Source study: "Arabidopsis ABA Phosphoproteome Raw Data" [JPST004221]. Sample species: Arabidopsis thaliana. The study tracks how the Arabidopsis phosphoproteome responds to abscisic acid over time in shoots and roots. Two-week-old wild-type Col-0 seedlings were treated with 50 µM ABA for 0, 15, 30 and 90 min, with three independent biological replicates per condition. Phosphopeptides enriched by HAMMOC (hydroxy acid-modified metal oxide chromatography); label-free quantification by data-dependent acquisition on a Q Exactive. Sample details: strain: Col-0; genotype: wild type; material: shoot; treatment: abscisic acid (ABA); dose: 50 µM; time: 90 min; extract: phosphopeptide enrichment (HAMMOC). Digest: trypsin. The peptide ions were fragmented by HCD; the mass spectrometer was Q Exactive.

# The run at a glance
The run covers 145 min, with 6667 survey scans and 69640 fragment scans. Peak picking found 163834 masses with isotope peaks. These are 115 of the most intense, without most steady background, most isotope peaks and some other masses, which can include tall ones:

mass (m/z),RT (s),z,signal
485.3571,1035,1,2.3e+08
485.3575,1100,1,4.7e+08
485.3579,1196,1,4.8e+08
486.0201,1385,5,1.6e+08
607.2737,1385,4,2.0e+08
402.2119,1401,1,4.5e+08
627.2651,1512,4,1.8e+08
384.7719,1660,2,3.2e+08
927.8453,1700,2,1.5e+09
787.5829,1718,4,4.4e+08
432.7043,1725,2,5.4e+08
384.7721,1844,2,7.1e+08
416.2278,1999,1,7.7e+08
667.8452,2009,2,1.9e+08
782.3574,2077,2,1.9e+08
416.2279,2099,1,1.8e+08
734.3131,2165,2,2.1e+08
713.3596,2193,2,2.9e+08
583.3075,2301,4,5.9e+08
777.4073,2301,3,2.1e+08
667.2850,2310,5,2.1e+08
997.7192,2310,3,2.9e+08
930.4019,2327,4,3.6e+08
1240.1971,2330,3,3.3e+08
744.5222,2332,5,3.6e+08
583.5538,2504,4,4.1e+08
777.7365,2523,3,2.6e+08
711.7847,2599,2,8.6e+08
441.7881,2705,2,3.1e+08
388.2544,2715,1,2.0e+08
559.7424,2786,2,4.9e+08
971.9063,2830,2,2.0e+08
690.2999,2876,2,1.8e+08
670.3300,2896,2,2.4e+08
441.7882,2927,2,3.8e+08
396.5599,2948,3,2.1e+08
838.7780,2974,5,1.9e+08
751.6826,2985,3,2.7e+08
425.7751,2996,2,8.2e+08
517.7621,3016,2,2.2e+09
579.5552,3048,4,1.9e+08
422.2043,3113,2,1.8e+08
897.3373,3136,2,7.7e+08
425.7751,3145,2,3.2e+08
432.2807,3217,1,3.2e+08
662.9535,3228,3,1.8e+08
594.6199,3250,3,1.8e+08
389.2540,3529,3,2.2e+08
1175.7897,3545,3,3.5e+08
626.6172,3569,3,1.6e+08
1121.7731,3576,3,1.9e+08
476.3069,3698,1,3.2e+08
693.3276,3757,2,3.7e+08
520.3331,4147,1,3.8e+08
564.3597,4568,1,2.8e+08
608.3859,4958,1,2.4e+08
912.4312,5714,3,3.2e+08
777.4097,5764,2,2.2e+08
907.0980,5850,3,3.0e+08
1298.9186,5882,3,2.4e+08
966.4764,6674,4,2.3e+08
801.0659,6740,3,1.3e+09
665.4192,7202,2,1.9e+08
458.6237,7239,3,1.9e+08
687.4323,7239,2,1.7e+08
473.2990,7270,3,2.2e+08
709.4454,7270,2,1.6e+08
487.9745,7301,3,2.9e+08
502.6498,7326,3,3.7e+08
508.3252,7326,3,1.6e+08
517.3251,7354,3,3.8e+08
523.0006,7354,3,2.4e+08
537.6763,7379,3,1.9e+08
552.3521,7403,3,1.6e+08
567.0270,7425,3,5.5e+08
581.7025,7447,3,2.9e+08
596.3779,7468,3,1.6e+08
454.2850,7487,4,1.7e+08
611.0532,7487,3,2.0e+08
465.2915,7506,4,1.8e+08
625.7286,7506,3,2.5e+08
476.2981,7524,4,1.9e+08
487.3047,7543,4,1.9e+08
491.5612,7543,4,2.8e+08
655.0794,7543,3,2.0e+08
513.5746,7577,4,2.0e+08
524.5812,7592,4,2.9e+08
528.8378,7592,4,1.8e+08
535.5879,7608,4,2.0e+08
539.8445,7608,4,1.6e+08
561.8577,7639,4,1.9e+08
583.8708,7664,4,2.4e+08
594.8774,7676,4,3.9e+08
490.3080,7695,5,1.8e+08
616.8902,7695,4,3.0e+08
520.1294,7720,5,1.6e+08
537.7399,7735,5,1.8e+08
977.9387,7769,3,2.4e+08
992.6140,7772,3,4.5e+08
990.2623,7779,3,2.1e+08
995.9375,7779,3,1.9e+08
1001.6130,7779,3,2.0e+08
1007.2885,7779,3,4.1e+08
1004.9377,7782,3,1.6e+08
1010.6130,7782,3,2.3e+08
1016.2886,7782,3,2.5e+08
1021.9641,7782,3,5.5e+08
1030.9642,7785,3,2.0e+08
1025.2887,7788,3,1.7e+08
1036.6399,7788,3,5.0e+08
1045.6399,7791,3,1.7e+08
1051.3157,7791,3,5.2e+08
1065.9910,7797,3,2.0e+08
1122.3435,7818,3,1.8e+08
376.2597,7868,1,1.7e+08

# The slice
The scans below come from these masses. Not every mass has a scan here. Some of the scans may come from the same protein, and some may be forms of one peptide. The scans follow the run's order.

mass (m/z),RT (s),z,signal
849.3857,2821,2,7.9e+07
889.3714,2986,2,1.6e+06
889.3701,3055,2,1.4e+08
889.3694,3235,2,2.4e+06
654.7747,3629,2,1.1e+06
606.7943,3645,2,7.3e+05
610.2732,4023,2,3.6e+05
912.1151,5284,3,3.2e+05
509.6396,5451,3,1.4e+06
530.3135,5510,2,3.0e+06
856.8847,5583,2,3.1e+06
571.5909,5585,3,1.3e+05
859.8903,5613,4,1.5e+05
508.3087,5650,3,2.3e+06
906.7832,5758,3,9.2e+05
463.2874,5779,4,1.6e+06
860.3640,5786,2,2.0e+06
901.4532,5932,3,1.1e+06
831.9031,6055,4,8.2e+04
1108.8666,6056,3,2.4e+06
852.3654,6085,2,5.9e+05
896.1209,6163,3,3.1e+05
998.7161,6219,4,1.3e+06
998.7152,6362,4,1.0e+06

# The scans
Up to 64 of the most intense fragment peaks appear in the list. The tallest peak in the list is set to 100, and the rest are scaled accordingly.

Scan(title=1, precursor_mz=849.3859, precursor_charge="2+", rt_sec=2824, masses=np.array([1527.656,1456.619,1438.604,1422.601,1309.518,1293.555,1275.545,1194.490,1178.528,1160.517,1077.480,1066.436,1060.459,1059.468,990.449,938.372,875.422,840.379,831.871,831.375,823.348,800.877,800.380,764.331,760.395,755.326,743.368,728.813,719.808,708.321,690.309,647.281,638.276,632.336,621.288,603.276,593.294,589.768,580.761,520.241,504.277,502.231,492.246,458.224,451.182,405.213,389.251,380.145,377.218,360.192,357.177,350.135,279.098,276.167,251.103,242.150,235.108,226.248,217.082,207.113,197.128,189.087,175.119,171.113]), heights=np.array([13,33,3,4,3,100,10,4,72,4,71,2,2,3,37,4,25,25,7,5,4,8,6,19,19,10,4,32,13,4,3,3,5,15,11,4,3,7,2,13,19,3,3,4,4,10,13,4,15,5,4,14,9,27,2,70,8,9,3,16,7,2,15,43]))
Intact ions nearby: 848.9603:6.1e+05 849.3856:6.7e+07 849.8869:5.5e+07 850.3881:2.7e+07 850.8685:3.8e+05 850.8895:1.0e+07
Candidates:
#1 GLAYDTSDDQQDITR (prob. 0.99)
Source protein: Ribulose bisphosphate carboxylase/oxygenase activase, chloroplastic (RCA, P10896)
Peak labels: y11 1293.555 | y10 1178.528 | y9 1077.480 | b3 242.150 | b2 171.113 | y8 990.449 | y12 1456.619 | y12²⁺ 728.813 | y2 276.167 | y7 875.422 | precursor-H2O²⁺ 840.379 | y6 760.395 | y4 504.277 | y13²⁺ 764.331 | int AY-CO 207.113 | a4 377.218 | y5 632.336 | y1 175.119 | int AYD 350.135 | y12-H2O²⁺ 719.808 | y3 389.251 | b5 520.241 | y13 1527.656 | b6 621.288 | b4 405.213 | y11-H2O 1275.545 | y13-H2O²⁺ 755.326 | int YD 279.098 | int AY 235.108 | y10²⁺ 589.768 | y11-H2O²⁺ 638.276 | int QDIT 458.224 | b9 938.372 | b7 708.321 | b13 1422.601 | int QDI 357.177 | int YDT 380.145 | y10-H2O 1160.517 | b6-H2O 603.276 | y6-NH3 743.368 | b8 823.348 | int AYDT 451.182 | b11 1194.490 | b12 1309.518 | y11²⁺ 647.281 | a5 492.246 | b5-H2O 502.231 | int DT 217.082 | y9-H2O 1059.468 | a6 593.294 | b7-H2O 690.309 | y12-H2O 1438.604 | b10 1066.436 | int YD-CO 251.103 | y10-H2O²⁺ 580.761 | y9-NH3 1060.459 | int TS 189.087

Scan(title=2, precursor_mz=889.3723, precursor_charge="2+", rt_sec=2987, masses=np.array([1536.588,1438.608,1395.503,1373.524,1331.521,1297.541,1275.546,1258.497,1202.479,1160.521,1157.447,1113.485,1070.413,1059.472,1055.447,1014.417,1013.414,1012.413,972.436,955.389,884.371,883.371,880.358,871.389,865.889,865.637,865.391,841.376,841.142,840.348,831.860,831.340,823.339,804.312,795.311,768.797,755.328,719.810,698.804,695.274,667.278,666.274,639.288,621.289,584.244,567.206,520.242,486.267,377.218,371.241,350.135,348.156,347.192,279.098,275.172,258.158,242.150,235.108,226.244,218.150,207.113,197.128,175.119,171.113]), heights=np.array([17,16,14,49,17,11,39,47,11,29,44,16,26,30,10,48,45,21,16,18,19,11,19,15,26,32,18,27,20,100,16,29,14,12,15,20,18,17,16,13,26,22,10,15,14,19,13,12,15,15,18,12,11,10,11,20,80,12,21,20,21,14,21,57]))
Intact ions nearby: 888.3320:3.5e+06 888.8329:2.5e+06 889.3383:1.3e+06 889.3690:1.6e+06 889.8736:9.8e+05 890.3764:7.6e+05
Relative to scan 1, the neutral mass is about 79.97 Da heavier. Recurring here: that scan's b2, b3, b5, b6, b8 and y1. Moved by the same mass: scan 1's y4 to 584.244, y7 to 955.389, y8 to 1070.413, y9 to 1157.447, y10 to 1258.497.
Candidates:
#1 GLAYDTSDDQQDIT[+79.9663]R (prob. 0.99)
Source protein: Ribulose bisphosphate carboxylase/oxygenase activase, chloroplastic (RCA, P10896)
Peak labels: b3 242.150 | b2 171.113 | y11 1373.524 | y10 1258.497 | y9 1157.447 | y11-H3PO4 1275.546 | y9-H3PO4 1059.472 | y10-H3PO4 1160.521 | y8 1070.413 | y1 175.119 | int AY-CO 207.113 | y12²⁺ 768.797 | y2-H3PO4 258.158 | precursor-H2O²⁺ 880.358 | y7 955.389 | y13-H3PO4²⁺ 755.328 | int AYD 350.135 | y12 1536.588 | y12-H3PO4²⁺ 719.810 | y8-H3PO4 972.436 | y12-H3PO4 1438.608 | y13-H2O²⁺ 795.311 | y3-H3PO4 371.241 | b6 621.289 | y4 584.244 | b8 823.339 | b5 520.242 | y5-NH3 695.274 | y4-H3PO4 486.267 | y13²⁺ 804.312 | int AY 235.108 | int YD 279.098
Apparently also in the isolation window: EAFVEM[+15.9949]C[+57.0215]NDEYVQK (2+, m/z 889.37): y2 275.172 | b3 348.156 | y8 1055.447 | y9 1202.479 | y10 1331.521

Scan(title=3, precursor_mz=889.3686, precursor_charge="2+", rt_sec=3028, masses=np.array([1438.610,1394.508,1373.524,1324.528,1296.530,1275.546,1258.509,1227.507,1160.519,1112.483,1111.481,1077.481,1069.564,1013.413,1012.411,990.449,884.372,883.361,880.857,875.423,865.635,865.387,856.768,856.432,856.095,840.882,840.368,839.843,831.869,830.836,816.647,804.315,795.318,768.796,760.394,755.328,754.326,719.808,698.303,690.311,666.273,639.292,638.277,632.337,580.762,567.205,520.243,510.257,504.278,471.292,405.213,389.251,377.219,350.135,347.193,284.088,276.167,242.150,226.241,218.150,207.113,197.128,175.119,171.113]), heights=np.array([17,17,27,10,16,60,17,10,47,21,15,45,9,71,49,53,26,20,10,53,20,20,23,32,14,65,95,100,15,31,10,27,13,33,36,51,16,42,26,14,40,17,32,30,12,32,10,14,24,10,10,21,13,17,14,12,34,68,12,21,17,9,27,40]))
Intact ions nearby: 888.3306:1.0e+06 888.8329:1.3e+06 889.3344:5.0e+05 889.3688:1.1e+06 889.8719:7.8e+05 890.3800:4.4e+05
The same precursor as scan 2. A modification may sit on another residue here, which would move the fragments between the two sites. Shared peaks include scan 2's b2, b3, b5, y1, y11, y12²⁺ and y13²⁺.
Candidates:
#1 GLAYDT[+79.9663]SDDQQDITR (prob. 0.90)
#2 GLAYDTS[+79.9663]DDQQDITR (prob. 0.05)
The site of the modification is ambiguous.
Source protein: Ribulose bisphosphate carboxylase/oxygenase activase, chloroplastic (RCA, P10896)
Peak labels (best match): b3 242.150 | y11-H3PO4 1275.546 | y8 990.449 | y7 875.423 | y13-H3PO4²⁺ 755.328 | y10-H3PO4 1160.519 | y9 1077.481 | y12-H3PO4²⁺ 719.808 | b2 171.113 | y6 760.394 | y2 276.167 | y12²⁺ 768.796 | y11-H3PO4²⁺ 638.277 | y5 632.337 | y13²⁺ 804.315 | y1 175.119 | y11 1373.524 | y4 504.278 | y3 389.251 | int AYD 350.135 | y12-H3PO4 1438.610 | b7-H3PO4 690.311 | a4 377.219 | y10-H3PO4²⁺ 580.762 | precursor-NH3²⁺ 880.857 | b4 405.213 | b5 520.243

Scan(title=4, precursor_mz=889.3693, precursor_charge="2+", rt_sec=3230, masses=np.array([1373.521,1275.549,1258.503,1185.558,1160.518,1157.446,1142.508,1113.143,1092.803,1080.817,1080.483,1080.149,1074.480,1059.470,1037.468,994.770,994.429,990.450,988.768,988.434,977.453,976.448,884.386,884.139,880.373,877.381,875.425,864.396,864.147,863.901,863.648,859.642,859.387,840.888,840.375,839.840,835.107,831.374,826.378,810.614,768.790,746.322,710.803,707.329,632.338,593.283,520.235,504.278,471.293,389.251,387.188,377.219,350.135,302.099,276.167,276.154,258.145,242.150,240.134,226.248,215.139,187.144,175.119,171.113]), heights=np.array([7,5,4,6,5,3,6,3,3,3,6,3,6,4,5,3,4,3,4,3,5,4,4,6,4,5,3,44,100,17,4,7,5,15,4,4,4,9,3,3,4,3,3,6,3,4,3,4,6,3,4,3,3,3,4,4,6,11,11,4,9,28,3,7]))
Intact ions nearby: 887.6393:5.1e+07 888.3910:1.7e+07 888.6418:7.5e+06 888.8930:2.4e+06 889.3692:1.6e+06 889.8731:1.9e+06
The same precursor as scan 3, but 3 min later. A modification may sit on another residue here, which would move the fragments between the two sites. The peaks in common include that scan's y2, y3, y4, y5, y7, y8, y11 and y12²⁺.
Candidates:
#1 GLAYDTS[+79.9663]DDQQDITR (prob. 0.98)
Source protein: Ribulose bisphosphate carboxylase/oxygenase activase, chloroplastic (RCA, P10896)
Peak labels: b3 242.150 | y11 1373.521 | b2 171.113 | y10-H3PO4 1160.518 | y11-H3PO4 1275.549 | y4 504.278 | y10 1258.503 | y12²⁺ 768.790 | y9-H3PO4 1059.470 | y2 276.167 | precursor-H3PO4²⁺ 840.375 | b5 520.235 | y9 1157.446 | y1 175.119 | y5 632.338 | y7 875.425 | y3 389.251 | y8 990.450

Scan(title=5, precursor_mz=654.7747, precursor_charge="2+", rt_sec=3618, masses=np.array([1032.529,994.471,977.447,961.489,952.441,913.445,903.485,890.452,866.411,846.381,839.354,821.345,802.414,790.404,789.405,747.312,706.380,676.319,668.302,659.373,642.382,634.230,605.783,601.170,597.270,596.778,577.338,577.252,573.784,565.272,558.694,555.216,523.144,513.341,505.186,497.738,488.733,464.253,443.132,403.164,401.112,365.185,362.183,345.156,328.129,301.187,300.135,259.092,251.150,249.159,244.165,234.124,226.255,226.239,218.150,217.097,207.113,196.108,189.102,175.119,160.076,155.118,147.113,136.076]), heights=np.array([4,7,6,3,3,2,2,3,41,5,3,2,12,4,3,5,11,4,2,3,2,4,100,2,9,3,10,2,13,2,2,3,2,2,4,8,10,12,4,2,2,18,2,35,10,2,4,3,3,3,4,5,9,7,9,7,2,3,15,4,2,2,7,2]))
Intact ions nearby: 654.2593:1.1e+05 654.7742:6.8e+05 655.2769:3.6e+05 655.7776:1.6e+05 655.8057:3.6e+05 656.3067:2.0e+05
Candidates:
#1 S[+79.9663]FQC[+57.0215]ELVM[+15.9949]AK (prob. 0.99)
Source protein: Ribulose bisphosphate carboxylase/oxygenase activase, chloroplastic (RCA, P10896)
Peak labels: precursor-H3PO4²⁺ 605.783 | y7 866.411 | b3-H3PO4 345.156 | y3 365.185 | y7-CH4SO 802.414 | y4 464.253 | y6 706.380 | y5 577.338 | y8-H2O²⁺ 488.733 | y2 218.150 | y8²⁺ 497.738 | y1 147.113 | y8 994.471 | b2-H3PO4 217.097 | y8-NH3 977.447 | b7-H3PO4 846.381 | b6-H3PO4 747.312 | b4-H3PO4 505.186 | b5-H3PO4 634.230 | b3 443.132 | y6-CH4SO 642.382 | y3-CH4SO 301.187 | int C[+57.0215]EL 403.164 | y5-CH4SO 513.341

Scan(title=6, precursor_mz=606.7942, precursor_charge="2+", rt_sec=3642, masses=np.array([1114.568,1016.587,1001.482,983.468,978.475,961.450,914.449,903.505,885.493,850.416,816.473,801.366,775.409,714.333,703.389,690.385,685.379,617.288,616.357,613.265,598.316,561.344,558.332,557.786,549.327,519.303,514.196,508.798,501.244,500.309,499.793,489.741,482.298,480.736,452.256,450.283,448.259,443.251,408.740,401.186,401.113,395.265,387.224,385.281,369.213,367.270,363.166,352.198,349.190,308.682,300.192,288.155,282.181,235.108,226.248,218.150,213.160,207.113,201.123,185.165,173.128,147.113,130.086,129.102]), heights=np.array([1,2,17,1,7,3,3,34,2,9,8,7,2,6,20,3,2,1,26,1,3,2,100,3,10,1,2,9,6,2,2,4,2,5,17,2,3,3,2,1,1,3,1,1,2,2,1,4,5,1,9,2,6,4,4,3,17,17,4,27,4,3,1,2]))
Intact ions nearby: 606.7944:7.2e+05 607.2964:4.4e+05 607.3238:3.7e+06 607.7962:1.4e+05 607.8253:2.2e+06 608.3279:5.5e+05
Candidates:
#1 SFQC[+57.0215]ELVMAK (prob. 0.99)
Source protein: Ribulose bisphosphate carboxylase/oxygenase activase, chloroplastic (RCA, P10896)
Peak labels: a2 207.113 | y7 850.416 | y8 978.475 | y3 349.190 | y8-H2O²⁺ 480.736 | b2 235.108 | y2-NH3 201.123 | y8²⁺ 489.741 | y8-NH3 961.450 | y2 218.150 | y4 448.259 | y6 690.385 | y1 147.113 | y1-H2O 129.102 | y5 561.344 | b3 363.166 | y1-NH3 130.086

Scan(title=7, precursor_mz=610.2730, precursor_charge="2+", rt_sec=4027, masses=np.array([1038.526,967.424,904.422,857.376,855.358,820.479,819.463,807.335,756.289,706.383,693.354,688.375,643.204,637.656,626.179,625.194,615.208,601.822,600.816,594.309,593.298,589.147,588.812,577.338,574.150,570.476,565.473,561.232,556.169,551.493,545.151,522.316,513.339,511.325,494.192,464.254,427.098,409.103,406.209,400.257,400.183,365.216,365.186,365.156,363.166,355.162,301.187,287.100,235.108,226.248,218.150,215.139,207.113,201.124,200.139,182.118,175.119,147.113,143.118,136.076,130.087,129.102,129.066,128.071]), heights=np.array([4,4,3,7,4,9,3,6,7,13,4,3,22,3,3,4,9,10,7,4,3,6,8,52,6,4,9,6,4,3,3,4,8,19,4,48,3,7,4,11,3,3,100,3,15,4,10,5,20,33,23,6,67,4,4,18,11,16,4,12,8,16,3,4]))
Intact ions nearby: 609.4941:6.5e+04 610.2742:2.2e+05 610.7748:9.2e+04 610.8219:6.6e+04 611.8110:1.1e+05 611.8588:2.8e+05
Compared with scan 6, this peptide measures about 6.96 Da heavier. Shared peaks include that scan's b2, b3, y1 and y2. Moved by the same mass: scan 6's y7 to 857.376.
Candidates:
#1 SFQC[+47.9847]ELVM[+15.9949]AK (prob. 0.90)
Source protein: Ribulose bisphosphate carboxylase/oxygenase activase, chloroplastic (RCA, P10896)
Peak labels: y3 365.186 | a2 207.113 | y5 577.338 | y4 464.254 | y2 218.150 | b5 643.204 | b2 235.108 | y1 147.113 | y1-H2O 129.102 | b3 363.166 | y6 706.383 | y4-CH4SO 400.257 | y3-CH4SO 301.187 | a5 615.208 | y5-CH4SO 513.339 | y1-NH3 130.087 | b6 756.289 | y7 857.376 | int QC[+47.9847]E 409.103 | y8-H2O 967.424 | y2-NH3 201.124 | y2-H2O 200.139 | b7 855.358 | b5-H2O 625.194 | int FQC[+47.9847]E 556.169 | y6-H2O 688.375 | b5-NH3 626.179

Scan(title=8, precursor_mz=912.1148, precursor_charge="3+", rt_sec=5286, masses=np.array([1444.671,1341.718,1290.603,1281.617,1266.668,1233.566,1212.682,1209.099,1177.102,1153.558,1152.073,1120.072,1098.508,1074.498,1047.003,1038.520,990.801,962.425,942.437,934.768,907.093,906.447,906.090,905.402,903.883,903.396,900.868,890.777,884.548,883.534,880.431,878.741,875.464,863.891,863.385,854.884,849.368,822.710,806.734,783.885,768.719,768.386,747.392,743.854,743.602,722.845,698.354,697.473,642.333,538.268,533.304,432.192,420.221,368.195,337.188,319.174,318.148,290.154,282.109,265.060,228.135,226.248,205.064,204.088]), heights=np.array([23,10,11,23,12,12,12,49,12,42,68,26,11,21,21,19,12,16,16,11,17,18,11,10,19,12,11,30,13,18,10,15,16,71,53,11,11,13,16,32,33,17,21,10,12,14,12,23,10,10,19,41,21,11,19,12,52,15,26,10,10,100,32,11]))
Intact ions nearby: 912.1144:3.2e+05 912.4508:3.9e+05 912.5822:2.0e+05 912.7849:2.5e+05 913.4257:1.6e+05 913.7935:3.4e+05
Candidates:
#1 M[+15.9949]GINPIMM[+31.9898]SAGELESGNAGEPAKLIR (prob. 0.25)
#2 M[+15.9949]GINPIM[+31.9898]MSAGELESGNAGEPAKLIR (prob. 0.15)
The site of the modification is ambiguous.
Source protein: Ribulose bisphosphate carboxylase/oxygenase activase, chloroplastic (RCA, P10896), if the peptide is right
Peak labels (best match): y22²⁺ 1152.073 | b3 318.148 | y23²⁺ 1209.099 | b4 432.192 | b2 205.064 | precursor-CH4SO³⁺ 890.777 | y6 697.473 | y20²⁺ 1047.003 | precursor-NH3³⁺ 906.447 | y8 883.534 | a3 290.154 | y12 1212.682 | b4-CH4SO 368.195 | y13 1341.718 | b6 642.333

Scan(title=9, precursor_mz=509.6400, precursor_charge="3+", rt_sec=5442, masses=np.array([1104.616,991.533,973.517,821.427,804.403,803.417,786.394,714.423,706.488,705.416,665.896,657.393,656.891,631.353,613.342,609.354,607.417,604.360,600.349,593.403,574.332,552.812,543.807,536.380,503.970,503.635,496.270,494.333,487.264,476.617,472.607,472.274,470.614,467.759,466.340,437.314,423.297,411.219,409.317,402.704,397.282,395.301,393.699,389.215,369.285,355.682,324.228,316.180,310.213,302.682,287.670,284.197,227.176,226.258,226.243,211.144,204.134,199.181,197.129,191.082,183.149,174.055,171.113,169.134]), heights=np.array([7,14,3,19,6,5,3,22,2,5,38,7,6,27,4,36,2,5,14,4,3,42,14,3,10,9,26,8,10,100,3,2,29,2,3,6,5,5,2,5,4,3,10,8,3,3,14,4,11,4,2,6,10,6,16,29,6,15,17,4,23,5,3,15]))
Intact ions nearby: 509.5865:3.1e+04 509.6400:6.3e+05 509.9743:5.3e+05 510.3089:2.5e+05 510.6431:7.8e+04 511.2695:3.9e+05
Candidates:
#1 VPLILGIW[+3.9949]GGKGQGK (prob. 0.90)
Source protein: Ribulose bisphosphate carboxylase/oxygenase activase, chloroplastic (RCA, P10896)
Peak labels: y14³⁺ 476.617 | y11²⁺ 552.812 | y13²⁺ 665.896 | y12²⁺ 609.354 | int PL 211.144 | y7 631.353 | y10²⁺ 496.270 | int PL-CO 183.149 | y14²⁺ 714.423 | y8 821.427 | b2 197.129 | int LI-CO 199.181 | a2 169.134 | y10 991.533 | int PLI 324.228 | b3 310.213 | precursor-NH3³⁺ 503.970 | int LI 227.176 | precursor-H2O³⁺ 503.635 | int PLILG 494.333 | y4 389.215 | y11 1104.616 | y2 204.134 | int PLIL 437.314 | y8-NH3 804.403 | int ILG 284.197 | y8²⁺ 411.219 | y8-NH3²⁺ 402.704 | b4 423.297 | int LILG 397.282 | b6 593.403 | y7²⁺ 316.180 | y6 574.332 | a4 395.301 | int LG 171.113 | b5 536.380 | b7 706.488 | y9²⁺ 467.759 | int PLILGI 607.417 | y6²⁺ 287.670

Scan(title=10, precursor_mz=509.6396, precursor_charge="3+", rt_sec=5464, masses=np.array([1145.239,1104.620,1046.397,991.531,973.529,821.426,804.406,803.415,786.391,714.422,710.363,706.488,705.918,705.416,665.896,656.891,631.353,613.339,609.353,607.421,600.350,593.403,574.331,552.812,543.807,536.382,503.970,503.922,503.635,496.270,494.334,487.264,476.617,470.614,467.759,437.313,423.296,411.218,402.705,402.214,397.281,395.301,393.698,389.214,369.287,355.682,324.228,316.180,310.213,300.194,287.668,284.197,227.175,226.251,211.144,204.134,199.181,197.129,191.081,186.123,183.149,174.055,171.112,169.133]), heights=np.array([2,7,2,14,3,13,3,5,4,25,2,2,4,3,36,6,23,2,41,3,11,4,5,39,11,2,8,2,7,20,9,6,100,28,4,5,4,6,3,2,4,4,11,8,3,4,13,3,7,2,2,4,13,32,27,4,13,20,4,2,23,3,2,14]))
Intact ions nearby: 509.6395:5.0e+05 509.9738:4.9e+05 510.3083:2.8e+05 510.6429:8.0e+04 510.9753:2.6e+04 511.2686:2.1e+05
Same precursor as scan 9 and at about the same time. Recurring here: scan 9's y10, y10²⁺, y11, y11²⁺, y12²⁺, y13²⁺, y14²⁺ and y14³⁺.
Candidates:
#1 VPLILGIW[+3.9949]GGKGQGK (prob. 0.90)
Source protein: Ribulose bisphosphate carboxylase/oxygenase activase, chloroplastic (RCA, P10896)
Peak labels: y14³⁺ 476.617 | y12²⁺ 609.353 | y11²⁺ 552.812 | y13²⁺ 665.896 | int PL 211.144 | y14²⁺ 714.422 | y7 631.353 | int PL-CO 183.149 | b2 197.129 | y10²⁺ 496.270 | a2 169.133 | y10 991.531 | int PLI 324.228 | int LI 227.175 | y8 821.426 | int LI-CO 199.181 | int PLILG 494.334 | precursor-NH3³⁺ 503.970 | y4 389.214 | precursor-H2O³⁺ 503.635 | b3 310.213 | y11 1104.620 | y8²⁺ 411.218 | y6 574.331 | int PLIL 437.313 | int ILG 284.197 | b6 593.403 | b4 423.296 | int LILG 397.281 | y2 204.134 | y9²⁺ 467.759 | a4 395.301 | int PLILGI 607.421 | y7²⁺ 316.180 | y8-NH3²⁺ 402.705 | y8-NH3 804.406 | b7 706.488 | b5 536.382 | int LG 171.112 | y6²⁺ 287.668 | y2-H2O 186.123

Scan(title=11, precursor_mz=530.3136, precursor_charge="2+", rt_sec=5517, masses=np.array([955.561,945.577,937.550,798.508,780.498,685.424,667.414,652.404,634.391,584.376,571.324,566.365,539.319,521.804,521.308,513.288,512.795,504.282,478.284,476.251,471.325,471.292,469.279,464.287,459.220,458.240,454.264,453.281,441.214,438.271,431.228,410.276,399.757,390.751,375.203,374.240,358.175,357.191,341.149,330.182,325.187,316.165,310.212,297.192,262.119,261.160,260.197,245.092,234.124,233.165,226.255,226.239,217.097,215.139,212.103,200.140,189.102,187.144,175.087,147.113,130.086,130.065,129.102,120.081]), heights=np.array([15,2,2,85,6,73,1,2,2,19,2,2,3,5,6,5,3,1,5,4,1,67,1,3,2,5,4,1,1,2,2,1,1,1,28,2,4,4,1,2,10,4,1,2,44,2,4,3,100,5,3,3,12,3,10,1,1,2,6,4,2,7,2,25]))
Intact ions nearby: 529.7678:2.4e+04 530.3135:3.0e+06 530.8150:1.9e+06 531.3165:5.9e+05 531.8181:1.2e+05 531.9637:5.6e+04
Candidates:
#1 NFLTLPNIK (prob. 0.99)
Source protein: Ribulose bisphosphate carboxylase/oxygenase activase, chloroplastic (RCA, P10896)
Peak labels: a2 234.124 | y7 798.508 | y6 685.424 | y4 471.292 | b2 262.119 | b3 375.203 | Imm-F 120.081 | y5 584.376 | int LPN 325.187 | int PN 212.103 | precursor-H2O²⁺ 521.308 | y7-H2O 780.498 | precursor-NH3²⁺ 521.804 | int FL-CO 233.165 | b4-H2O 458.240 | y4-NH3 454.264 | y1 147.113 | b3-H2O 357.191 | b4 476.251 | b3-NH3 358.175 | y2 260.197 | int LT 215.139 | b2-NH3 245.092 | y8-H2O²⁺ 464.287 | y8 945.577 | b4-NH3 459.220 | y3 374.240 | int FL 261.160 | y1-H2O 129.102 | int LPNI 438.271 | b5-H2O 571.324 | int LT-CO 187.144 | y1-NH3 130.086 | y7²⁺ 399.757 | y4-H2O 453.281 | y6-H2O 667.414 | y7-H2O²⁺ 390.751

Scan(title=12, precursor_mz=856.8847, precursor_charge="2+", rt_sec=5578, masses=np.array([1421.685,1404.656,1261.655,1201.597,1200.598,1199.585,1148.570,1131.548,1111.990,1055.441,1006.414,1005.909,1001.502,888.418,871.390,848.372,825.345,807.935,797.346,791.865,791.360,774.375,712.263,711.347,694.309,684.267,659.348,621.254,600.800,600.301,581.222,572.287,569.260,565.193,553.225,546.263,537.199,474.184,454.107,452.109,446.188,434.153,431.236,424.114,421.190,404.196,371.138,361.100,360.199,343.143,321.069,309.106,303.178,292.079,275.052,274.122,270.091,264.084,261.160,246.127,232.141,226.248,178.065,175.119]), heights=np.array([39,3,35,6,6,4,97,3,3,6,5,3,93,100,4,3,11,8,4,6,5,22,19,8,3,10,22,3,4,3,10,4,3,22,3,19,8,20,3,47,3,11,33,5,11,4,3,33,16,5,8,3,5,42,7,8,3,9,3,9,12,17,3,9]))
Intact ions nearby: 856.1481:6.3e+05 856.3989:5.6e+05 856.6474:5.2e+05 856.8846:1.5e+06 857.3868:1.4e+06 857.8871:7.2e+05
Candidates:
#1 MC[+57.0215]C[+57.0215]LFINDLDAGAGR (prob. 0.99)
Source protein: Ribulose bisphosphate carboxylase/oxygenase activase, chloroplastic (RCA, P10896)
Peak labels: y9 888.418 | y11 1148.570 | y10 1001.502 | b3 452.109 | b2 292.079 | y13 1421.685 | y12 1261.655 | y5 431.236 | b4 565.193 | y7 659.348 | y8 774.375 | b5 712.263 | y6 546.263 | y4 360.199 | y2 232.141 | b6 825.345 | int C[+57.0215]LF 421.190 | int C[+57.0215]C[+57.0215]L 434.153 | int C[+57.0215]C[+57.0215]LF 581.222 | a5 684.267 | a2 264.084 | int C[+57.0215]L-CO 246.127 | y1 175.119 | int C[+57.0215]C[+57.0215] 321.069 | int C[+57.0215]L 274.122 | a4 537.199 | y13²⁺ 711.347 | y14²⁺+i 791.865 | y14²⁺ 791.360 | y3 303.178 | a3 424.114 | a6 797.346 | y9-NH3 871.390 | y13-NH3 1404.656 | precursor-NH3²⁺ 848.372 | y11-NH3 1131.548 | int LF 261.160

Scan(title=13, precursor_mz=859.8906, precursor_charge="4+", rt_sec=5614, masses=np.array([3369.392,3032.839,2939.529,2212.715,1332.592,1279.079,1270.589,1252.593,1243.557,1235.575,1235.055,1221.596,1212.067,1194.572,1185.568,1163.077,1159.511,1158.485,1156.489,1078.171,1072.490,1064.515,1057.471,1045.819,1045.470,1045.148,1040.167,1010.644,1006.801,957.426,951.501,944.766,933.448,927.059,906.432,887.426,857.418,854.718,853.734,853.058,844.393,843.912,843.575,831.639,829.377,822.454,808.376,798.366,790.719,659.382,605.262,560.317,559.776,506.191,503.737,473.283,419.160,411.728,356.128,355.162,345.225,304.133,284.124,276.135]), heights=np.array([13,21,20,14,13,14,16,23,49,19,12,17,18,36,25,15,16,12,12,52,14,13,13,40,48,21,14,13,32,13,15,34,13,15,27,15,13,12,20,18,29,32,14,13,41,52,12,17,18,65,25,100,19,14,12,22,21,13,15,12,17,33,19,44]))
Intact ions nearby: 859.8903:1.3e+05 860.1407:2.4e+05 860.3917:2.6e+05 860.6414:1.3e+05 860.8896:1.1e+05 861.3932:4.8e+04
Candidates:
#1 GM[+15.9949]VDSVFQAPM[+15.9949]GTGTHHAVLS[+79.9663]SYEYVSQGLR (prob. 0.50)
#2 GM[+15.9949]VDSVFQAPM[+15.9949]GTGTHHAVLSS[+79.9663]YEYVSQGLR (prob. 0.35)
The site of the modification is ambiguous.
Source protein: Ribulose bisphosphate carboxylase/oxygenase activase, chloroplastic (RCA, P10896)
Peak labels (best match): y5 560.317 | y6 659.382 | y29³⁺ 1078.171 | y7 822.454 | y22²⁺ 1243.557 | a3 276.135 | y22³⁺ 829.377 | y22-H3PO4²⁺ 1194.572 | y25³⁺ 944.766 | b3 304.133 | y27³⁺ 1006.801 | b6 605.262 | y4 473.283 | y28³⁺ 1045.148 | b4 419.160 | y23³⁺ 853.058 | y3 345.225 | b9-CH4SO 887.426 | y8 951.501 | y23²⁺ 1279.079 | b5 506.191 | y7²⁺ 411.728 | y22-NH3²⁺ 1235.055 | b4-CH4SO 355.162

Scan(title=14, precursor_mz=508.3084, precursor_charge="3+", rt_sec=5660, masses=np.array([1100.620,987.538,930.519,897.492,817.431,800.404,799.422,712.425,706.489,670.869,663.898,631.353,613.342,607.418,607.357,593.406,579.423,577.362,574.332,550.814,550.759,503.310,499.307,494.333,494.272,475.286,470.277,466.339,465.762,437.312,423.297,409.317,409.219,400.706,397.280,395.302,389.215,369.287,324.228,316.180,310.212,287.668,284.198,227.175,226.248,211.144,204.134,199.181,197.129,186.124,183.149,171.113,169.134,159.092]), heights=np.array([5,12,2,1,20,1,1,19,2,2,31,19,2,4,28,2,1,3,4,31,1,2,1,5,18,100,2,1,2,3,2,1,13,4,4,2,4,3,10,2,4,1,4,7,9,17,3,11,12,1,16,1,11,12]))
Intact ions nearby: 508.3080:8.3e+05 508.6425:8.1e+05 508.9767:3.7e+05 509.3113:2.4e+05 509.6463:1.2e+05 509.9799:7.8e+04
Compared with scan 10, the neutral mass is about 3.99 Da lighter. Shared peaks include that scan's b6, b7, y2, y4, y6, y6²⁺, y7 and y7²⁺. Shifted by that mass, divided by the ion's charge: that scan's y8 to 817.431, y8²⁺ to 409.219, y9²⁺ to 465.762, y10 to 987.538, y10²⁺ to 494.272.
Candidates:
#1 VPLILGIWGGKGQGK (prob. 0.99)
Source protein: Ribulose bisphosphate carboxylase/oxygenase activase, chloroplastic (RCA, P10896)
Peak labels: y14³⁺ 475.286 | y11²⁺ 550.814 | y13²⁺ 663.898 | y12²⁺ 607.357 | y8 817.431 | y7 631.353 | y14²⁺ 712.425 | y10²⁺ 494.272 | int PL 211.144 | int PL-CO 183.149 | y8²⁺ 409.219 | b2 197.129 | Imm-W 159.092 | y10 987.538 | a2 169.134 | int LI-CO 199.181 | int PLI 324.228 | int LI 227.175 | y11 1100.620 | int PLILG 494.333 | b3 310.212 | int LILG 397.280 | y4 389.215 | int ILG 284.198 | int PLILGI 607.418 | y6 574.332 | y8-NH3²⁺ 400.706 | int PLIL 437.312 | y2 204.134 | y9 930.519 | y9²⁺ 465.762 | b6 593.406 | b4 423.297 | b7 706.489 | y7²⁺ 316.180 | a4 395.302 | int LGIW 470.277 | y2-H2O 186.124 | y6²⁺ 287.668 | y8-NH3 800.404 | int LG 171.113

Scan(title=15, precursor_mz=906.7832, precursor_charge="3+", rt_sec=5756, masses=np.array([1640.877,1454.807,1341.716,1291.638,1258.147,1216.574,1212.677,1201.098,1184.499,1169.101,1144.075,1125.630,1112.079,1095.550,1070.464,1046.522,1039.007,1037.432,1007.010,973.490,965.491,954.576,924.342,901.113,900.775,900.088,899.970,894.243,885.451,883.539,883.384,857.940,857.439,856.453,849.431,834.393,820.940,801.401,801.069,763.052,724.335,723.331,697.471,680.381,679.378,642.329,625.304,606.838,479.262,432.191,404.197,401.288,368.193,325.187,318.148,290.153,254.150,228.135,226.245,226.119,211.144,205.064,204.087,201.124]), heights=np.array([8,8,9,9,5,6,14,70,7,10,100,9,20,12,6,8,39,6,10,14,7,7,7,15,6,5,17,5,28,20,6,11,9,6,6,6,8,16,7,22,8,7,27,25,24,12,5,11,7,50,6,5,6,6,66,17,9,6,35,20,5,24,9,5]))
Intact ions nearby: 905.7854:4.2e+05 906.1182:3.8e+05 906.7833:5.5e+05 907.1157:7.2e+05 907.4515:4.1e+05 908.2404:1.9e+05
Candidates:
#1 M[+15.9949]GINPIMM[+15.9949]SAGELESGNAGEPAKLIR (prob. 0.80)
#2 M[+15.9949]GINPIM[+15.9949]MSAGELESGNAGEPAKLIR (prob. 0.20)
The site of the modification is ambiguous.
Source protein: Ribulose bisphosphate carboxylase/oxygenase activase, chloroplastic (RCA, P10896)
Peak labels (best match): y22²⁺ 1144.075 | y23²⁺ 1201.098 | b3 318.148 | b4 432.191 | y20²⁺ 1039.007 | precursor-CH4SO³⁺ 885.451 | y6 697.471 | b2 205.064 | y8 883.539 | y22-CH4SO²⁺ 1112.079 | y18²⁺ 899.970 | a3 290.153 | y23³⁺+i 801.401 | precursor-NH3³⁺ 901.113 | y19²⁺ 973.490 | y12 1212.677 | b6 642.329 | y21²⁺ 1095.550 | y12²⁺ 606.838 | y20-CH4SO²⁺ 1007.010 | y23-CH4SO²⁺ 1169.101 | y13 1341.716 | b3-CH4SO 254.150 | y11 1125.630 | y16²⁺ 820.940 | y16 1640.877 | y14 1454.807 | y23³⁺ 801.069 | y9 954.576 | y17²⁺ 856.453 | b4-CH4SO 368.193 | precursor-H2O³⁺ 900.775 | int INP 325.187 | int IN 228.135 | a4 404.197 | b6-NH3 625.304 | int PI 211.144 | y3 401.288

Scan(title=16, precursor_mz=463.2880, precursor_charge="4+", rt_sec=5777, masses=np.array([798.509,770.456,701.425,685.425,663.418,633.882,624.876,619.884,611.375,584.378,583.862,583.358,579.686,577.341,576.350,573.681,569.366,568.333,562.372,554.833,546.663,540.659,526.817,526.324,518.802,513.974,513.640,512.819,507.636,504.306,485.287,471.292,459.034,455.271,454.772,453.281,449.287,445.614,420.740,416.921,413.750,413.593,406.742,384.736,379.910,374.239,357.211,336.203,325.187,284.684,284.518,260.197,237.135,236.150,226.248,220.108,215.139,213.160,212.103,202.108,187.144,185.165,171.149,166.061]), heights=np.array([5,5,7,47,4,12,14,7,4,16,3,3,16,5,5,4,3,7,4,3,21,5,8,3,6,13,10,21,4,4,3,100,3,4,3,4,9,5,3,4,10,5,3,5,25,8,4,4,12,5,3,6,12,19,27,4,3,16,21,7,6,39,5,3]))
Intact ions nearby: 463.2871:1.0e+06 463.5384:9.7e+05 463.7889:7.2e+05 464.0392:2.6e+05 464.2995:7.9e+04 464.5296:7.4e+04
Against scan 11, this peptide measures about 790.51 Da heavier. Recurring here: scan 11's y2, y3, y4, y5, y6 and y7.
Candidates:
#1 LVVHITKNFLTLPNIK (prob. 0.99)
Source protein: Ribulose bisphosphate carboxylase/oxygenase activase, chloroplastic (RCA, P10896)
Peak labels: y4 471.292 | y6 685.425 | a2 185.165 | int PN 212.103 | y14³⁺ 546.663 | y4²⁺ 236.150 | b2 213.160 | y5 584.378 | y15³⁺ 579.686 | b11-H2O²⁺ 624.876 | y13³⁺+i 513.974 | int VH 237.135 | int LPN 325.187 | b11²⁺ 633.882 | y13³⁺ 513.640 | b4 449.287 | b9²⁺ 526.817 | y3 374.239 | y12²⁺ 701.425 | y2 260.197 | int IT-CO 187.144 | y7 798.509 | int VVH 336.203 | b6 663.418 | y3-NH3 357.211 | b8²⁺ 453.281 | b5 562.372 | b10²⁺+i 583.862 | precursor-NH3⁴⁺ 459.034 | int IT 215.139 | b10²⁺ 583.358

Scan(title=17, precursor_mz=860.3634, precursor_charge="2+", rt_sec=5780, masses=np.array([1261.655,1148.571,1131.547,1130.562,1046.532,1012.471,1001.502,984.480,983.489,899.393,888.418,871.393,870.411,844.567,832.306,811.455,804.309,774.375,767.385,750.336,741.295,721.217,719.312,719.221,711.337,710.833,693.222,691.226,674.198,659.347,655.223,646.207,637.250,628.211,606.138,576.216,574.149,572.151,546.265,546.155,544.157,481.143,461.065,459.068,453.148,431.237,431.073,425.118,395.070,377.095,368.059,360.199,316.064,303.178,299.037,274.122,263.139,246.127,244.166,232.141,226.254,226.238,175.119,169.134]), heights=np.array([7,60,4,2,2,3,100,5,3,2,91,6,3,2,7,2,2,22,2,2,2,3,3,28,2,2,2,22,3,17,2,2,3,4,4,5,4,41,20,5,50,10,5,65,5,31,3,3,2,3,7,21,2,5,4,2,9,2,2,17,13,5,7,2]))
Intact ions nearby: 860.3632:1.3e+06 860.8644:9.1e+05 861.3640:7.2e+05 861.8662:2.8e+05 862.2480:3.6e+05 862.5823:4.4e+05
Relative to scan 12, the neutral mass is about 6.96 Da heavier. Recurring here: that scan's y5, y6, y7, y8, y9, y10, y11 and y12. Moved by the same mass: that scan's b2 to 299.037, b3 to 459.068, b4 to 572.151, b5 to 719.221, b6 to 832.306.
Candidates:
#1 M[+15.9949]C[+47.9847]C[+57.0215]LFINDLDAGAGR (prob. 0.90)
Source protein: Ribulose bisphosphate carboxylase/oxygenase activase, chloroplastic (RCA, P10896)
Peak labels: y10 1001.502 | y9 888.418 | b3 459.068 | y11 1148.571 | a4 544.157 | b4 572.151 | y5 431.237 | b5 719.221 | a5 691.226 | y8 774.375 | y4 360.199 | y6 546.265 | y7 659.347 | y2 232.141 | b6 832.306 | y1 175.119 | y12 1261.655 | y9-NH3 871.393 | y10-NH3 984.480 | y3 303.178 | b2 299.037 | y11-NH3 1131.547 | a3 431.073 | int C[+47.9847]C[+57.0215]L 425.118 | y10-H2O 983.489 | y9-H2O 870.411 | int C[+57.0215]L-CO 246.127 | b3-CH4SO 395.070 | y11-H2O 1130.562 | a6 804.309 | int C[+57.0215]L 274.122 | b5-CH4SO 655.223

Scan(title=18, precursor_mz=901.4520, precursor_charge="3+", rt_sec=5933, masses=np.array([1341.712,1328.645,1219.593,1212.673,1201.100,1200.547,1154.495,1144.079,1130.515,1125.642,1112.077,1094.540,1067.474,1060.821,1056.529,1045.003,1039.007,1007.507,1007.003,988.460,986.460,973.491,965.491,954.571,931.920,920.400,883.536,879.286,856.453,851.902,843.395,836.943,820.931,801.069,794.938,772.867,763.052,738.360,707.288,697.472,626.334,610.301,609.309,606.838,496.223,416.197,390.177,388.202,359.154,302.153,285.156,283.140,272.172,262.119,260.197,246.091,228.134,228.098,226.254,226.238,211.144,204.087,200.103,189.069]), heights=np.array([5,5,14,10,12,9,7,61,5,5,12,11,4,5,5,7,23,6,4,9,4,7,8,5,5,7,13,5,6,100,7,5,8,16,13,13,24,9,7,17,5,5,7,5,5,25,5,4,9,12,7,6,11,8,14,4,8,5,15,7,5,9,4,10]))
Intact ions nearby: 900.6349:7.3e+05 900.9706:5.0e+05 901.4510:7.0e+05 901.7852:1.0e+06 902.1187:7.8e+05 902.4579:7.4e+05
Candidates:
#1 MGINPIMM[+15.9949]SAGELESGNAGEPAKLIR (prob. 0.60)
#2 MGINPIM[+15.9949]MSAGELESGNAGEPAKLIR (prob. 0.35)
The site of the modification is ambiguous.
Source protein: Ribulose bisphosphate carboxylase/oxygenase activase, chloroplastic (RCA, P10896)
Peak labels (best match): y22²⁺ 1144.079 | b4 416.197 | y20²⁺ 1039.007 | y6 697.472 | y23³⁺ 801.069 | y8 883.536 | y23²⁺ 1201.100 | y22-CH4SO²⁺ 1112.077 | b3 302.153 | b2 189.069 | y12 1212.673 | y16²⁺ 820.931 | b6-NH3 609.309 | y19²⁺ 973.491 | int GIN 285.156 | y17²⁺ 856.453 | y20-CH4SO²⁺+i 1007.507 | y9 954.571 | y13 1341.712 | y11 1125.642 | y12²⁺ 606.838 | b6 626.334 | b5-NH3 496.223 | y20-CH4SO²⁺ 1007.003 | a4 388.202

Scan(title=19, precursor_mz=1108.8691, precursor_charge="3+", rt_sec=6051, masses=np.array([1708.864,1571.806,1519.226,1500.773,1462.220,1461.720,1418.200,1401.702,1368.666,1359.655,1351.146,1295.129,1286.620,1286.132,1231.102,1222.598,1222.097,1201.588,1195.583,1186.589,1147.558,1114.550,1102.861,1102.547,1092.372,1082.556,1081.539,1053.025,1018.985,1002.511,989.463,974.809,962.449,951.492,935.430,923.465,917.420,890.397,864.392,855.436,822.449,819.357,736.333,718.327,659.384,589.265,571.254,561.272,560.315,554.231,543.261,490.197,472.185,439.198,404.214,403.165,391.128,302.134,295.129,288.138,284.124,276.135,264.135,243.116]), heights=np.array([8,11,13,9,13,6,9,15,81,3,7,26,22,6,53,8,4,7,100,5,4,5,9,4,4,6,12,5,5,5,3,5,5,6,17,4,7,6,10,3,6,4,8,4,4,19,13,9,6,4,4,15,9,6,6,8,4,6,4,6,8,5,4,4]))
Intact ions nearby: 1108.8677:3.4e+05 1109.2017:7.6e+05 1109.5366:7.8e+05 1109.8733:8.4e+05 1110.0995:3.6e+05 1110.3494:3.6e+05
Candidates:
#1 GMVDSVFQAPMGTGTHHAVLSSYEYVSQGLR (prob. 0.99)
Source protein: Ribulose bisphosphate carboxylase/oxygenase activase, chloroplastic (RCA, P10896)
Peak labels: y22²⁺ 1195.583 | y25²⁺ 1368.666 | y23²⁺ 1231.102 | y24²⁺ 1295.129 | y24-NH3²⁺ 1286.620 | b6 589.265 | b9 935.430 | b5 490.197 | y12 1401.702 | y28²⁺ 1519.226 | b6-H2O 571.254 | y27²⁺+i 1462.220 | y20²⁺ 1081.539 | y14 1571.806 | b8 864.392 | precursor-H2O³⁺ 1102.861 | b5-H2O 472.185 | y13 1500.773 | a6 561.272 | y26²⁺ 1418.200 | b4 403.165 | b7 736.333 | y15 1708.864 | int VDS-H2O 284.124 | y23-NH3²⁺ 1222.598 | b9-H2O 917.420 | y10 1201.588 | y5 560.315 | y27²⁺ 1461.720 | y24-H2O²⁺ 1286.132 | y7 822.449 | int VDS 302.134 | y8 951.492 | b3 288.138 | int FQ 276.135 | b20²⁺ 1018.985 | y9 1114.550 | b19²⁺ 962.449 | y19²⁺ 1053.025 | y6 659.384 | y23-H2O²⁺ 1222.097 | y16²⁺ 923.465 | b7-H2O 718.327 | y25-H2O²⁺ 1359.655

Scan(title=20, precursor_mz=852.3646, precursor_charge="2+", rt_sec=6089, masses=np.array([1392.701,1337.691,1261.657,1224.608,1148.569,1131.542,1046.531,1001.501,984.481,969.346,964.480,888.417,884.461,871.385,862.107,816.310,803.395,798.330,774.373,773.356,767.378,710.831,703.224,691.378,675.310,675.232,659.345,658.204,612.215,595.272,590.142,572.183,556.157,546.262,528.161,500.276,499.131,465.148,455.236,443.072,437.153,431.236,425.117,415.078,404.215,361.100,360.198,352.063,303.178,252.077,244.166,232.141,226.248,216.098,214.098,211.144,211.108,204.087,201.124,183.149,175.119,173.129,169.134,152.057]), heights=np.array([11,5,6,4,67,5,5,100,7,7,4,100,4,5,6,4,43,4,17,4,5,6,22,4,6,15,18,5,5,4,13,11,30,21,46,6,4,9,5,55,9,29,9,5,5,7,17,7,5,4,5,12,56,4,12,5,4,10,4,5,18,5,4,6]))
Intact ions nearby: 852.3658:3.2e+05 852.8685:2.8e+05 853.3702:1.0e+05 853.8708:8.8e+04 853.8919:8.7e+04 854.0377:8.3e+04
Compared with scan 12, the neutral mass is about 9.04 Da lighter. Recurring here: scan 12's y5, y6, y7, y8, y9, y10, y11 and y12. Moved by the same mass: that scan's b3 to 443.072, b4 to 556.157, b5 to 703.224, b6 to 816.310.
Candidates:
#1 MC[+47.9847]C[+57.0215]LFINDLDAGAGR (prob. 0.90)
Source protein: Ribulose bisphosphate carboxylase/oxygenase activase, chloroplastic (RCA, P10896)
Peak labels: y9 888.417 | y10 1001.501 | y11 1148.569 | b3 443.072 | a4 528.161 | b4 556.157 | y5 431.236 | b5 703.224 | y6 546.262 | y1 175.119 | y7 659.345 | y4 360.198 | y8 774.373 | a5 675.232 | y2 232.141 | int C[+47.9847]C[+57.0215]LF 572.183 | int C[+47.9847]C[+57.0215]L 425.117 | y10-NH3 984.481 | y12 1261.657 | y9-NH3 871.385 | y3 303.178 | a3 415.078 | y11-NH3 1131.542 | b6 816.310

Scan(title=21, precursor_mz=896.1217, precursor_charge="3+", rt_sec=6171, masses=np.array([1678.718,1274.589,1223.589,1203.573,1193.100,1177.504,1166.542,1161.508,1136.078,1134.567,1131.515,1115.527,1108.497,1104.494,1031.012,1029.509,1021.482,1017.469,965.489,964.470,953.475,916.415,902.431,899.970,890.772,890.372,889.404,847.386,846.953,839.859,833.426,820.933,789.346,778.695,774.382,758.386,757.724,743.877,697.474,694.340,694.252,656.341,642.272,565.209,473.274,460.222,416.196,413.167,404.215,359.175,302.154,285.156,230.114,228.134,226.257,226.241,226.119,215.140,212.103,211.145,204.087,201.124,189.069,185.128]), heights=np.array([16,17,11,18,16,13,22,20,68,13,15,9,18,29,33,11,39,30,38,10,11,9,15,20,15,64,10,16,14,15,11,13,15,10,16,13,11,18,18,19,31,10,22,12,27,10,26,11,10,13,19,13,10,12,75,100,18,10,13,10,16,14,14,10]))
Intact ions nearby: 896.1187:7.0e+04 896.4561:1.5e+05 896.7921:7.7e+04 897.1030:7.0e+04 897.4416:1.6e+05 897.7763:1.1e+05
Candidates:
#1 MGINPIMMSAGELESGNAGEPAKLIR (prob. 0.90)
Source protein: Ribulose bisphosphate carboxylase/oxygenase activase, chloroplastic (RCA, P10896)
Peak labels: y22²⁺ 1136.078 | y19²⁺ 965.489 | y20²⁺ 1031.012 | b4 416.196 | y18²⁺ 899.970 | b3 302.154 | y6 697.474 | y23²⁺ 1193.100 | b2 189.069 | y16²⁺ 820.933 | int GIN 285.156 | y24³⁺ 833.426
Apparently also in the isolation window: NMITGAAQMDGAILVVSGADGPM[+15.9949]PQTK (3+, m/z 897.11): b3 359.175 | b4 460.222 | y4 473.274 | y7 774.382 | y8 889.404 | y10 1017.469 | y11 1104.494 | b12 1161.508 | y12 1203.573 | b13 1274.589

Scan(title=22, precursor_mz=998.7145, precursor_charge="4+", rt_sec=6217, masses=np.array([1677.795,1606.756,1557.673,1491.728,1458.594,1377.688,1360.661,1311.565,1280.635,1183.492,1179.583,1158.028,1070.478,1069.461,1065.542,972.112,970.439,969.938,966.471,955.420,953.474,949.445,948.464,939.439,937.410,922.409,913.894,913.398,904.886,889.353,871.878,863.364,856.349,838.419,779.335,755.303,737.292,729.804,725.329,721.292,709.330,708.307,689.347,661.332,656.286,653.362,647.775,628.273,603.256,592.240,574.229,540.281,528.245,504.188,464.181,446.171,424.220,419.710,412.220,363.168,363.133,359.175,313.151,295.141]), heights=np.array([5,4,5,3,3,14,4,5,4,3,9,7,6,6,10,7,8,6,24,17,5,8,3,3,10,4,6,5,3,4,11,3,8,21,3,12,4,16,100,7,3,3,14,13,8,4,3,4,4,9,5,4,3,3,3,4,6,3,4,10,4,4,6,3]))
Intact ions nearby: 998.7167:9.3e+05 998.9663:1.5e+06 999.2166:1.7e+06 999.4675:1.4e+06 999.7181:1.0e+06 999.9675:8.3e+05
Candidates:
#1 MGGTTQYTVNNQM[+31.9898]VNATLMNIADNPTNVQLPGM[+15.9949]YNK (prob. 0.35)
Source protein: Ribulose bisphosphate carboxylase/oxygenase activase, chloroplastic (RCA, P10896), if the peptide is right
Peak labels: y6 725.329 | y8 966.471 | y7 838.419 | y12²⁺ 689.347 | y12 1377.688 | y6-CH4SO 661.332 | y6²⁺ 363.168 | y9 1065.542 | y10 1179.583 | y8-NH3 949.445 | b7-H2O 721.292 | y3 424.220 | int NPT 313.151 | b14 1557.673 | y15 1677.795 | y5 628.273 | int LMN 359.175 | b9-NH3 922.409 | y12-NH3 1360.661 | y11 1280.635 | int PTNV 412.220 | y14 1606.756 | int PTNVQ 540.281 | int PTNVQL 653.362 | int NPT-H2O 295.141 | y13 1491.728 | y6-NH3 708.307 | y7²⁺ 419.710 | b13 1458.594

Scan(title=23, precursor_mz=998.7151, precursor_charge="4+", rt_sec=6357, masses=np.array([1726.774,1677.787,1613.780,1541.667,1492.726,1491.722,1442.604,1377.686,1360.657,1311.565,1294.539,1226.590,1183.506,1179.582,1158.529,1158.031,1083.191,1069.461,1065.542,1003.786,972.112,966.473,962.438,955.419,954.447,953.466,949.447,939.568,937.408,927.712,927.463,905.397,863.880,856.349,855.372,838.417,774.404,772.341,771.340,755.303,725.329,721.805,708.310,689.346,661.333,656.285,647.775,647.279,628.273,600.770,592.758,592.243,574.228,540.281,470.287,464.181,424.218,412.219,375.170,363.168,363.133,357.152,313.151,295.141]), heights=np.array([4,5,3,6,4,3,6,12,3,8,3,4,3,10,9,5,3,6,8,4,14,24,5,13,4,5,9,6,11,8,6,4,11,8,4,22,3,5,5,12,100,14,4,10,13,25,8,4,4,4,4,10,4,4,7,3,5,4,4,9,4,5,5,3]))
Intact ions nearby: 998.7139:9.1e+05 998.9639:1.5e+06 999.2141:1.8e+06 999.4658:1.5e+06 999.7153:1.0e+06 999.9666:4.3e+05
Candidates:
#1 M[+15.9949]GGTTQYTVNNQMVNATLMNIADNPTNVQLPGM[+31.9898]YNK (prob. 0.20)
#2 M[+15.9949]GGTTQYTVNNQMVNATLM[+31.9898]NIADNPTNVQLPGMYNK (prob. 0.15)
The site of the modification is ambiguous.
Source protein: Ribulose bisphosphate carboxylase/oxygenase activase, chloroplastic (RCA, P10896), if the peptide is right
Peak labels (best match): b9 955.419 | b7 755.303 | b9-H2O 937.408 | b6 592.243 | b8 856.349 | b12 1311.565 | b10 1069.461 | b14 1541.667 | b13 1442.604 | y3 424.218 | b4 363.133 | b6-H2O 574.228 | b5 464.181 | b11 1183.506 | b12-NH3 1294.539

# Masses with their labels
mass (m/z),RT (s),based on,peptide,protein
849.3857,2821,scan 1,GLAYDTSDDQQDITR,RCA
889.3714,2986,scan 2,GLAYDTSDDQQDIT[+79.9663]R,RCA
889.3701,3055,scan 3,GLAYDT[+79.9663]SDDQQDITR (site uncertain),RCA
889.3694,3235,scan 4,GLAYDTS[+79.9663]DDQQDITR,RCA
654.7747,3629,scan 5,S[+79.9663]FQC[+57.0215]ELVM[+15.9949]AK,RCA
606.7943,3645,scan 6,SFQC[+57.0215]ELVMAK,RCA
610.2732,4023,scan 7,SFQC[+47.9847]ELVM[+15.9949]AK,RCA
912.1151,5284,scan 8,M[+15.9949]GINPIMM[+31.9898]SAGELESGNAGEPAKLIR (only a guess),"RCA, if the peptide is right"
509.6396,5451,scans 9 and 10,VPLILGIW[+3.9949]GGKGQGK,RCA
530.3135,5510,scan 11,NFLTLPNIK,RCA
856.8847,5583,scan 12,MC[+57.0215]C[+57.0215]LFINDLDAGAGR,RCA
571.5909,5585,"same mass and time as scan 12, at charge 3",MC[+57.0215]C[+57.0215]LFINDLDAGAGR,RCA
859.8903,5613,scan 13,GM[+15.9949]VDSVFQAPM[+15.9949]GTGTHHAVLS[+79.9663]SYEYVSQGLR (site uncertain),RCA
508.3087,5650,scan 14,VPLILGIWGGKGQGK,RCA
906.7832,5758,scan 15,M[+15.9949]GINPIMM[+15.9949]SAGELESGNAGEPAKLIR (site uncertain),RCA
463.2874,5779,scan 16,LVVHITKNFLTLPNIK,RCA
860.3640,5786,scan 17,M[+15.9949]C[+47.9847]C[+57.0215]LFINDLDAGAGR,RCA
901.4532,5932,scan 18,MGINPIMM[+15.9949]SAGELESGNAGEPAKLIR (site uncertain),RCA
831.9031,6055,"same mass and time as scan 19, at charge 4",GMVDSVFQAPMGTGTHHAVLSSYEYVSQGLR,RCA
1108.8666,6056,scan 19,GMVDSVFQAPMGTGTHHAVLSSYEYVSQGLR,RCA
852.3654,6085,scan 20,MC[+47.9847]C[+57.0215]LFINDLDAGAGR,RCA
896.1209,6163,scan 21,MGINPIMMSAGELESGNAGEPAKLIR,RCA
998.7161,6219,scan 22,MGGTTQYTVNNQM[+31.9898]VNATLMNIADNPTNVQLPGM[+15.9949]YNK (only a guess),"RCA, if the peptide is right"
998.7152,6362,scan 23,M[+15.9949]GGTTQYTVNNQMVNATLMNIADNPTNVQLPGM[+31.9898]YNK (only a guess),"RCA, if the peptide is right"

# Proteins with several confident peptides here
- Scans 1, 2, 3, 4, 5, 6, 7, 9, 10, 11, 12, 13, 14, 15, 16, 17, 18, 19, 20 and 21: 8 peptides of Ribulose bisphosphate carboxylase/oxygenase activase, chloroplastic (RCA, P10896). These scans cover residues 73-87, 90-120, 141-207 and 222-236 of its 474 residues. Scans 8, 22 and 23 may belong here too.